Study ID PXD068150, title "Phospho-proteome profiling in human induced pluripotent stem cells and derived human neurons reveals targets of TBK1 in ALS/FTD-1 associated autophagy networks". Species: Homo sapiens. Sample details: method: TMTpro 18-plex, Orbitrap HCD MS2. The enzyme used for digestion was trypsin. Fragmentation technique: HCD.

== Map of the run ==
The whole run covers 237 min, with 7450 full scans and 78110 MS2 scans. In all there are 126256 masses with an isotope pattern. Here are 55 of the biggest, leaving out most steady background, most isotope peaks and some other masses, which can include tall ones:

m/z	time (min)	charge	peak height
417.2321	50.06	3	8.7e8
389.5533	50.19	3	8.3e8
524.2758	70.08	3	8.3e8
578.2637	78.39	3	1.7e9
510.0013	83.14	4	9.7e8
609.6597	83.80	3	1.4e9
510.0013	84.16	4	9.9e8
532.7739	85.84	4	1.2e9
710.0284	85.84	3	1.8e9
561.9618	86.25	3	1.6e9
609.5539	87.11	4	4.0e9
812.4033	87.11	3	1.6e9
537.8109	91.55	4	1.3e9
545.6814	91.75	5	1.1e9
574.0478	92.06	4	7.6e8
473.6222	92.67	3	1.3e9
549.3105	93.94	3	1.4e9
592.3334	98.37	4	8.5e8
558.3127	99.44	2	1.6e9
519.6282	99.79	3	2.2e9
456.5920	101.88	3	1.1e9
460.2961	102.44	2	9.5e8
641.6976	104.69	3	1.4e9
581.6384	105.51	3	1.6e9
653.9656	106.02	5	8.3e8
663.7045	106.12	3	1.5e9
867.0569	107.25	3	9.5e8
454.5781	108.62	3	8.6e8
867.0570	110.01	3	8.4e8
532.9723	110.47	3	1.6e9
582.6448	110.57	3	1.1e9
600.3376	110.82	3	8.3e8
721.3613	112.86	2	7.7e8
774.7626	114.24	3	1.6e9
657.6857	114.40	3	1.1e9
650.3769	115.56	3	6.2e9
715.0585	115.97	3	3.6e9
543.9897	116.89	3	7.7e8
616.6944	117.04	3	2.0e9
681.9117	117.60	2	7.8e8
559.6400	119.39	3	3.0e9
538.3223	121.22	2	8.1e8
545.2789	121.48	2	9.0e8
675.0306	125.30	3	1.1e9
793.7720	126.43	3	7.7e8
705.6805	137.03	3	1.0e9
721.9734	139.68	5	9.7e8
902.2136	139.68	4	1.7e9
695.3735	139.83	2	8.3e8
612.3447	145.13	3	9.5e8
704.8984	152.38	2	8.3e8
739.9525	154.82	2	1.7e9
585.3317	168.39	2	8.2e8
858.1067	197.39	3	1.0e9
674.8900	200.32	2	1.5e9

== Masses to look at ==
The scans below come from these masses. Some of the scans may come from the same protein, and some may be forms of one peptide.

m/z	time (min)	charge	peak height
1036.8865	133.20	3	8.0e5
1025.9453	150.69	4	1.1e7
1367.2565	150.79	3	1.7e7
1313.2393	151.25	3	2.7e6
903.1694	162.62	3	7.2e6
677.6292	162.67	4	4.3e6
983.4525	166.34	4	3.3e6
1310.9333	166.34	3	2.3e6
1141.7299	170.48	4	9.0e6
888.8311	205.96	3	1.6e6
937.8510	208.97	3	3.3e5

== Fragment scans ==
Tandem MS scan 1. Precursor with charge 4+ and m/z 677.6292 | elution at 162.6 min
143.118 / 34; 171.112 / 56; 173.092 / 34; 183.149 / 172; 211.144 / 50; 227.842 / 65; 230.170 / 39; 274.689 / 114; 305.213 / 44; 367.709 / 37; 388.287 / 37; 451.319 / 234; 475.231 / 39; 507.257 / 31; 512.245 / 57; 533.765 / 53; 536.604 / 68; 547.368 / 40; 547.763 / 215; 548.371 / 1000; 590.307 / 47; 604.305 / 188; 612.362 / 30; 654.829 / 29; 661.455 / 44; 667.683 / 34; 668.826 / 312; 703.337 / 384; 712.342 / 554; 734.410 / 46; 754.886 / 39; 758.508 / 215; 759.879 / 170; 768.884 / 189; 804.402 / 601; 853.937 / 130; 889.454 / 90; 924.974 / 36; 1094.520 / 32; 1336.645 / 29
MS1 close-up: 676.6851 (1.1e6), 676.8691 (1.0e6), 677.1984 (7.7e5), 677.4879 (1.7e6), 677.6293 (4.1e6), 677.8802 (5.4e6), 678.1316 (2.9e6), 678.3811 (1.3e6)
Rank 1: (+304.21)-RGTDEC(+57.02)AIESIAVAATPIPK(+304.21), 99%
Source protein: Dipeptidyl peptidase 1 (CTSC, P53634)
Peak labels: int. AV-CO 143.12, int. AV 171.11, int. AT 173.09, int. PI-CO 183.15, int. PI 211.14, y2^2+ 274.69, tag ion 305.21, b4^2+ 367.71, y1 451.32, b6^2+ 512.25, b7^2+ 547.76, y2 548.37, b8^2+ 604.31, y3 661.46, b9^2+ 668.83, b10-H2O^2+ 703.34, b10^2+ 712.34, b4 734.41, y4 758.51, b11-H2O^2+ 759.88, b11^2+ 768.88, b12^2+ 804.40, b13^2+ 853.94, b14^2+ 889.45, b15^2+ 924.97, b7 1094.52, b9 1336.65

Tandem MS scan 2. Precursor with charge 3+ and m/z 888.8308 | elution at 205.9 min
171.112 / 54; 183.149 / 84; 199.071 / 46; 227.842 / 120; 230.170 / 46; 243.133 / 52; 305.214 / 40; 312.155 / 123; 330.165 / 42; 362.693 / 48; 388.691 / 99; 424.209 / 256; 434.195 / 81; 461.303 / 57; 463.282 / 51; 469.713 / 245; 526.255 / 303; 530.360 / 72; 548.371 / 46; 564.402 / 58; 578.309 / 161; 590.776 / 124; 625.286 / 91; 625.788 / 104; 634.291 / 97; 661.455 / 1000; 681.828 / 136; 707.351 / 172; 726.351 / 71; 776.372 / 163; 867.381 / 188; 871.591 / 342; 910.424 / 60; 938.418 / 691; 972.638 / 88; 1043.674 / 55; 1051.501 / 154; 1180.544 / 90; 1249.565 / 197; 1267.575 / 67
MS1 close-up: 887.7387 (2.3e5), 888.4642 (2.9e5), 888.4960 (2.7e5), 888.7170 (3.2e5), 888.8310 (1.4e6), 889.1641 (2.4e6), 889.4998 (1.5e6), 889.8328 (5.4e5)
Rank 1: (+304.21)-GTDEC(+57.02)AIESIAVAATPIPK(+304.21)L, 99%
Source protein: Dipeptidyl peptidase 1 (CTSC, P53634)
Peak labels: int. AV 171.11, int. IE 243.13, tag ion 305.21, int. IES-H2O 312.16, int. IES 330.17, b2 463.28, int. PK(+304.21) 530.36, y2 564.40, b3 578.31, y3 661.46, b4 707.35, b5 867.38, y5 871.59, a6 910.42, b6 938.42, y6 972.64, y7 1043.67, b7 1051.50, b8 1180.54, b9-H2O 1249.57, b9 1267.58

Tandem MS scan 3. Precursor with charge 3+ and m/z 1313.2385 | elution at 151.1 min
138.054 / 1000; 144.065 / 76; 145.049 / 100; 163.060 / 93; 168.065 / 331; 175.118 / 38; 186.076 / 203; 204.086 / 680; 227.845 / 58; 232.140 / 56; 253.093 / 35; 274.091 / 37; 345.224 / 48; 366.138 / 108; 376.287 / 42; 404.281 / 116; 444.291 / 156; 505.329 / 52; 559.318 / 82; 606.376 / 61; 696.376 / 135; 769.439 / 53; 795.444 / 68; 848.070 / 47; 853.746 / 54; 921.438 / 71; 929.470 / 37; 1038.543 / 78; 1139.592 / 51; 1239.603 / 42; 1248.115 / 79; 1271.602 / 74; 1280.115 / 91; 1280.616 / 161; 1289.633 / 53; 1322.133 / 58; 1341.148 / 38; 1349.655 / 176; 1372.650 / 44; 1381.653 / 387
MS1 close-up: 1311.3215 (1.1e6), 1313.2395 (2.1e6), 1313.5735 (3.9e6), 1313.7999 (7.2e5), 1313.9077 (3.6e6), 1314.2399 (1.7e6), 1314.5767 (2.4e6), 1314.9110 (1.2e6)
Rank 1: (+304.21)-VTTYC(+57.02)N(+1378.48)ETM(+15.99)TGWVHDVLGR, 90%
Source protein: Dipeptidyl peptidase 1 (CTSC, P53634)
Peak labels: ox HexNAc fragment 138.05, ox HexNAc fragment 144.07, ox HexNAc-2H2O 168.07, y1 175.12, ox HexNAc-H2O 186.08, ox HexNAc 204.09, y2 232.14, int. HD 253.09, y3 345.22, ox HexHexNAc 366.14, a1 376.29, b1 404.28, y4 444.29, b2 505.33, y5 559.32, b3 606.38, y6 696.38, b4 769.44, y7 795.44, Y0^3+ 853.75, Y1^3+ 921.44, b5 929.47, y9 1038.54, y10 1139.59, Y0^2+ 1280.12, Y0^2+ iso1 1280.62, Y1^2+ 1381.65

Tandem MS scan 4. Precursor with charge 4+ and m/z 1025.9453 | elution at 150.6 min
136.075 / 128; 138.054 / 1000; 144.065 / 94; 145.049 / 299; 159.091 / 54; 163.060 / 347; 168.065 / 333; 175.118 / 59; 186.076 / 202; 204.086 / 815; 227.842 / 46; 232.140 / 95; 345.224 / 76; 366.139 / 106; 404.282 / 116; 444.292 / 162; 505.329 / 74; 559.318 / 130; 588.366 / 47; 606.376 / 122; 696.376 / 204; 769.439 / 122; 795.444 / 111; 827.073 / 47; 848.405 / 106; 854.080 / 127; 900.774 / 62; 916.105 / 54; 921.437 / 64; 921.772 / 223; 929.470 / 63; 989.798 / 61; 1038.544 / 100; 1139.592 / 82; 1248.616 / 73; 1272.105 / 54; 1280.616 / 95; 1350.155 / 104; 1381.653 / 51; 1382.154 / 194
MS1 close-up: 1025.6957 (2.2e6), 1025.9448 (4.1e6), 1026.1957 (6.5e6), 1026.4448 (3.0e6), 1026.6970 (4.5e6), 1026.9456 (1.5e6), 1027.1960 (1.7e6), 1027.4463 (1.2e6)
Rank 1: no reliable match

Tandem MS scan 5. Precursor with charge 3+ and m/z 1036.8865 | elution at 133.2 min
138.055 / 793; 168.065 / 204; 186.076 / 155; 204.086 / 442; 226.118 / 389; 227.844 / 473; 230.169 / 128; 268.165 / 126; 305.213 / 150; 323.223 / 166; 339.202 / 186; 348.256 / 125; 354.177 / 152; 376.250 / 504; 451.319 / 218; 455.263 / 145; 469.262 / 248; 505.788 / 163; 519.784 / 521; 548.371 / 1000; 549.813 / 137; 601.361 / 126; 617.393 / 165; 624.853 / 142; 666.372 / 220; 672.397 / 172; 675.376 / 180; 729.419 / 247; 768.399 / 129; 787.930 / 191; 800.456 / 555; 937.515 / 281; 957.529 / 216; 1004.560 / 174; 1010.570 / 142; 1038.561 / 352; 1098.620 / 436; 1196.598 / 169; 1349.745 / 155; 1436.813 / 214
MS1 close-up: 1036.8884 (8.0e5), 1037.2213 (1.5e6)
Rank 1: (+304.21)-APQAGAHTPLTPQPGLAPQQQS(+79.97)PK(+304.21), 99%
Source protein: Granule associated Rac and RHOG effector protein 1 (GARRE1, O15063)
Peak labels: int. PQ 226.12, int. PGL 268.17, tag ion 305.21, int. PGLA 339.20, a1 348.26, int. PQQ 354.18, b1 376.25, y1 451.32, b7^2+ 469.26, b8^2+ 519.78, y2 548.37, y7-H3PO4^2+ 549.81, b3 601.36, y3-H3PO4 617.39, b10^2+ 624.85, b11-H2O^2+ 666.37, b4 672.40, b11^2+ 675.38, b5 729.42, b13^2+ 787.93, b6 800.46, b7 937.52, a8 1010.57, b8 1038.56, y7-H3PO4 1098.62, y7 1196.60, b11 1349.75, y11-H3PO4 1436.81

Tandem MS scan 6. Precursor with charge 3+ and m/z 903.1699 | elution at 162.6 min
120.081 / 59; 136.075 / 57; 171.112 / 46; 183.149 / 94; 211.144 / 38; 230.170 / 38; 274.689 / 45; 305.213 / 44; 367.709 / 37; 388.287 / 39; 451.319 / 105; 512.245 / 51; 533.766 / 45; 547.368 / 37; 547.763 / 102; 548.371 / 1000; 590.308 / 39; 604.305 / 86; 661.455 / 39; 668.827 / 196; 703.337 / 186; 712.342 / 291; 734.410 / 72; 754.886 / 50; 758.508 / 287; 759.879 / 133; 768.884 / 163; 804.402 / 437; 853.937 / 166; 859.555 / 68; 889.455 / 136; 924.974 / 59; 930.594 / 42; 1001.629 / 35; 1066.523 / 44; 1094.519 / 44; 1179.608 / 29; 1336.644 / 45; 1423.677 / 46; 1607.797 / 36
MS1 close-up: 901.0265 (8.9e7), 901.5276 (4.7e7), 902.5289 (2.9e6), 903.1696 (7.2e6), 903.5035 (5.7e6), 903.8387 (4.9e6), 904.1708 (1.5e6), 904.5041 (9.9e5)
The same neutral mass as scan 1, at another charge and at about the same time. Shared peaks include scan 1's b13^2+, b14^2+, b15^2+, y1, y2, y2^2+, y3 and y4.
Rank 1: (+304.21)-RGTDEC(+57.02)AIESIAVAATPIPK(+304.21), 99%
Source protein: Dipeptidyl peptidase 1 (CTSC, P53634)
Peak labels: int. AV 171.11, int. PI-CO 183.15, int. PI 211.14, y2^2+ 274.69, tag ion 305.21, b4^2+ 367.71, y1 451.32, b6^2+ 512.25, b7^2+ 547.76, y2 548.37, b8^2+ 604.31, y3 661.46, b9^2+ 668.83, b10-H2O^2+ 703.34, b10^2+ 712.34, b4 734.41, y4 758.51, b11-H2O^2+ 759.88, b11^2+ 768.88, b12^2+ 804.40, b13^2+ 853.94, y5 859.56, b14^2+ 889.46, b15^2+ 924.97, y6 930.59, y7 1001.63, a7 1066.52, b7 1094.52, b9 1336.64, b10 1423.68, b12 1607.80

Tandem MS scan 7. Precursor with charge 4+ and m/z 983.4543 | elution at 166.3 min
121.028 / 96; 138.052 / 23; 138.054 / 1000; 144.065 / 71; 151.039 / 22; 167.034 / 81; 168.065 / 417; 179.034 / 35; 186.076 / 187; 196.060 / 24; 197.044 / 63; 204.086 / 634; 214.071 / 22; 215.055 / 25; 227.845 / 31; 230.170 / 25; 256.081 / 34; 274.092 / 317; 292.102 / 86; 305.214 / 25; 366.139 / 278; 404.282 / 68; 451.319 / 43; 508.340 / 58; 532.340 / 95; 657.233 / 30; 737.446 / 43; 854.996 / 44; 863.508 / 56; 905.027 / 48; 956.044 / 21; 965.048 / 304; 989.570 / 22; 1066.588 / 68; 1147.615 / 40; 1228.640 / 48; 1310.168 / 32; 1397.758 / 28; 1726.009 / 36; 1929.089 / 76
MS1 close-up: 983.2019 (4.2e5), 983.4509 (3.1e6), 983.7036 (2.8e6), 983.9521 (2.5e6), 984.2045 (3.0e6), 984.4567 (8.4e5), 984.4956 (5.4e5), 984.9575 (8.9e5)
Rank 1: (+304.21)-VQPFN(+2204.77)VTQGK(+304.21), 90%
Source protein: Lysosome-associated membrane glycoprotein 2 (LAMP2, P13473)
Peak labels: ox HexNAc fragment 138.05, ox HexNAc fragment 144.07, ox HexNAc-2H2O 168.07, ox HexNAc-H2O 186.08, ox HexNAc 204.09, ox NeuAc-H2O 274.09, ox NeuAc 292.10, tag ion 305.21, ox HexHexNAc 366.14, b1 404.28, y1 451.32, y2 508.34, b2 532.34, ox HexHexNAcNeuAc 657.23, y4 737.45, Y0^2+ 863.51, Y1^2+ 965.05, b6 989.57, Y2^2+ 1066.59, Y3^2+ 1147.62, Y4^2+ 1228.64, Y0 1726.01, Y1 1929.09

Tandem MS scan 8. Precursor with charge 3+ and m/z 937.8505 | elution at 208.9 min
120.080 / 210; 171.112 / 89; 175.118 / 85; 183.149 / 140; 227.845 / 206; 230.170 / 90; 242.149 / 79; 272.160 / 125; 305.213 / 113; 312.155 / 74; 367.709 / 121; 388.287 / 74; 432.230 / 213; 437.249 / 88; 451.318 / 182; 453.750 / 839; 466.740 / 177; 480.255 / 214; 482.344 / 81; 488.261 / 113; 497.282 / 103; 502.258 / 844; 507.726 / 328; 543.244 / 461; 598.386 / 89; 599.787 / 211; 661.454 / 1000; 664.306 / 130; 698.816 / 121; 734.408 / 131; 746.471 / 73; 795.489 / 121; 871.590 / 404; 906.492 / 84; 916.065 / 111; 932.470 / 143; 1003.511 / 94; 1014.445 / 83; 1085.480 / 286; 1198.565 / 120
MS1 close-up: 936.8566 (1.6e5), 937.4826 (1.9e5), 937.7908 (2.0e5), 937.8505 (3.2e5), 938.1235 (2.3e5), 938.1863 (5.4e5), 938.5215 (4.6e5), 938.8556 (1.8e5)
Rank 1: (+304.21)-RGTDEC(+47.98)AIESIAVAATPIPK(+304.21)L, 40%
Source protein: Dipeptidyl peptidase 1 (CTSC, P53634), if the peptide is right
Peak labels: int. AV 171.11, int. AVA 242.15, int. SIA 272.16, tag ion 305.21, b4^2+ 367.71, b5^2+ 432.23, b6^2+ 507.73, b7^2+ 543.24, y9-H2O^2+ 598.39, b8^2+ 599.79, y3 661.45, b9^2+ 664.31, b10-H2O^2+ 698.82, b4 734.41, y5 871.59, b6 1014.45, b7 1085.48, b8 1198.57

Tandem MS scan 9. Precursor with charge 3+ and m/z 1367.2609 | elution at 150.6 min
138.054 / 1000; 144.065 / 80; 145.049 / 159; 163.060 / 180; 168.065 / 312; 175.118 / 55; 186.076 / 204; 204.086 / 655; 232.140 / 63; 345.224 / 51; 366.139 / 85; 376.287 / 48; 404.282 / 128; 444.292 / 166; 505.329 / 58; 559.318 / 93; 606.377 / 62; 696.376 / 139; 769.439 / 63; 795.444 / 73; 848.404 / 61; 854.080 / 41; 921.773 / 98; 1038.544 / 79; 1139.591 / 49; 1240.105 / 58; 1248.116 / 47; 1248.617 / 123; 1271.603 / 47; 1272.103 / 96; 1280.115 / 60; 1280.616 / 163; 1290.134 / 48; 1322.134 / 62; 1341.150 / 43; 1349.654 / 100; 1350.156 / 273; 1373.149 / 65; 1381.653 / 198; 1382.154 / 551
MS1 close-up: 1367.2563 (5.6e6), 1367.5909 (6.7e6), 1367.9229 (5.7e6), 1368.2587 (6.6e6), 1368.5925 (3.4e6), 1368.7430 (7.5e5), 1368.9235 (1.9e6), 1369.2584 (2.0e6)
Rank 1: (+304.21)-VTTYC(+57.02)N(+1540.53)ETM(+15.99)TGWVHDVLGR, 90%
Source protein: Dipeptidyl peptidase 1 (CTSC, P53634)
Peak labels: ox HexNAc fragment 138.05, ox HexNAc fragment 144.07, ox HexNAc-2H2O 168.07, y1 175.12, ox HexNAc-H2O 186.08, ox HexNAc 204.09, y2 232.14, y3 345.22, ox HexHexNAc 366.14, a1 376.29, b1 404.28, y4 444.29, b2 505.33, y5 559.32, b3 606.38, y6 696.38, b4 769.44, y7 795.44, y9 1038.54, y10 1139.59, Y0^2+ 1280.12, Y0^2+ iso1 1280.62, Y1^2+ 1381.65, Y1^2+ iso1 1382.15

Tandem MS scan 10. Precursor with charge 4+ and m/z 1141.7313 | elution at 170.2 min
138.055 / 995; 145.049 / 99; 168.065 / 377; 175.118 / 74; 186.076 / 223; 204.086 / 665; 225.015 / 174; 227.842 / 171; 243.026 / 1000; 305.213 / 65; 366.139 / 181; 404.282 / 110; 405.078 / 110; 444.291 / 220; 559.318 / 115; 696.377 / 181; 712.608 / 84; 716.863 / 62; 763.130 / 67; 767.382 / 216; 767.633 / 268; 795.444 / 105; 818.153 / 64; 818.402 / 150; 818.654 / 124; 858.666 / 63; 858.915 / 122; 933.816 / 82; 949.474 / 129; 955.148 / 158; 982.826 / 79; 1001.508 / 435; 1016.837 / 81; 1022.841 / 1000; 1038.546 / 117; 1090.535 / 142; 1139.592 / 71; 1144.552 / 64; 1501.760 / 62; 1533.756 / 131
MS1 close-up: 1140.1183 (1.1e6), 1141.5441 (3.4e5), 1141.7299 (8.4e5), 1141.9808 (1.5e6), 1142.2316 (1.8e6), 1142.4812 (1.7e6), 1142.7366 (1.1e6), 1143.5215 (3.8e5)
Rank 1: not identified

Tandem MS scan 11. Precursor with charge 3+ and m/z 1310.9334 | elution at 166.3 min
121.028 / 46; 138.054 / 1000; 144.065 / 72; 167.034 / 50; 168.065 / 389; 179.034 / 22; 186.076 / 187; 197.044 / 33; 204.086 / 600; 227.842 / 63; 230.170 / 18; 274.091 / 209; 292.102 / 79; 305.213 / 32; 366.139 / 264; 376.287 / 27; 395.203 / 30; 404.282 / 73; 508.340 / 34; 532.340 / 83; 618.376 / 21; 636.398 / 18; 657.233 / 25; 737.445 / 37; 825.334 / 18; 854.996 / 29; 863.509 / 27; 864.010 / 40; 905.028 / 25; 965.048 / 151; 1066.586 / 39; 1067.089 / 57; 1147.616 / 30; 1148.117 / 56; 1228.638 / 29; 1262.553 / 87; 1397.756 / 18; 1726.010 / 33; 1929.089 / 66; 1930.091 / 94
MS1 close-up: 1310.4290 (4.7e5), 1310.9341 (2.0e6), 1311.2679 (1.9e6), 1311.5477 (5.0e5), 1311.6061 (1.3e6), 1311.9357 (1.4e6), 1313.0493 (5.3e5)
Rank 1: (+304.21)-VQPFN(+2204.77)VTQGK(+304.21), 90%
Source protein: Lysosome-associated membrane glycoprotein 2 (LAMP2, P13473)
Peak labels: ox HexNAc fragment 138.05, ox HexNAc fragment 144.07, ox HexNAc-2H2O 168.07, ox HexNAc-H2O 186.08, ox HexNAc 204.09, ox NeuAc-H2O 274.09, ox NeuAc 292.10, tag ion 305.21, ox HexHexNAc 366.14, a1 376.29, b1 404.28, y2 508.34, b2 532.34, y3 636.40, ox HexHexNAcNeuAc 657.23, y4 737.45, Y0^2+ 863.51, Y0^2+ iso1 864.01, Y1^2+ 965.05, Y2^2+ 1066.59, Y2^2+ iso1 1067.09, Y3^2+ 1147.62, Y3^2+ iso1 1148.12, Y4^2+ 1228.64, Y0 1726.01, Y1 1929.09, Y1 iso1 1930.09

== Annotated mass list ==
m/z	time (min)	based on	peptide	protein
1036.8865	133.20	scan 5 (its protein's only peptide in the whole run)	(+304.21)-APQAGAHTPLTPQPGLAPQQQS(+79.97)PK(+304.21)	GARRE1 (rests on one peptide)
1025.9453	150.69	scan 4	unlabelled	-
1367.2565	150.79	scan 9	(+304.21)-VTTYC(+57.02)N(+1540.53)ETM(+15.99)TGWVHDVLGR	CTSC
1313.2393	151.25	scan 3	(+304.21)-VTTYC(+57.02)N(+1378.48)ETM(+15.99)TGWVHDVLGR	CTSC
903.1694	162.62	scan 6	(+304.21)-RGTDEC(+57.02)AIESIAVAATPIPK(+304.21)	CTSC
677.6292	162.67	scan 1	(+304.21)-RGTDEC(+57.02)AIESIAVAATPIPK(+304.21)	CTSC
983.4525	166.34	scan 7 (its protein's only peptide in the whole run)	(+304.21)-VQPFN(+2204.77)VTQGK(+304.21)	LAMP2 (rests on one peptide)
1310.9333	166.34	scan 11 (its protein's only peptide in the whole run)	(+304.21)-VQPFN(+2204.77)VTQGK(+304.21)	LAMP2 (rests on one peptide)
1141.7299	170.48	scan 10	unlabelled	-
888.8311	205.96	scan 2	(+304.21)-GTDEC(+57.02)AIESIAVAATPIPK(+304.21)L	CTSC
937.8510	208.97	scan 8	(+304.21)-RGTDEC(+47.98)AIESIAVAATPIPK(+304.21)L (only a guess)	CTSC, if the peptide is right

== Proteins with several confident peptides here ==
- Scans 1, 2, 3, 6 and 9: 3 peptides of Dipeptidyl peptidase 1 (CTSC, P53634). These scans cover residues 114-132 and 443-463 of its 463 residues. Scan 8 may belong here too.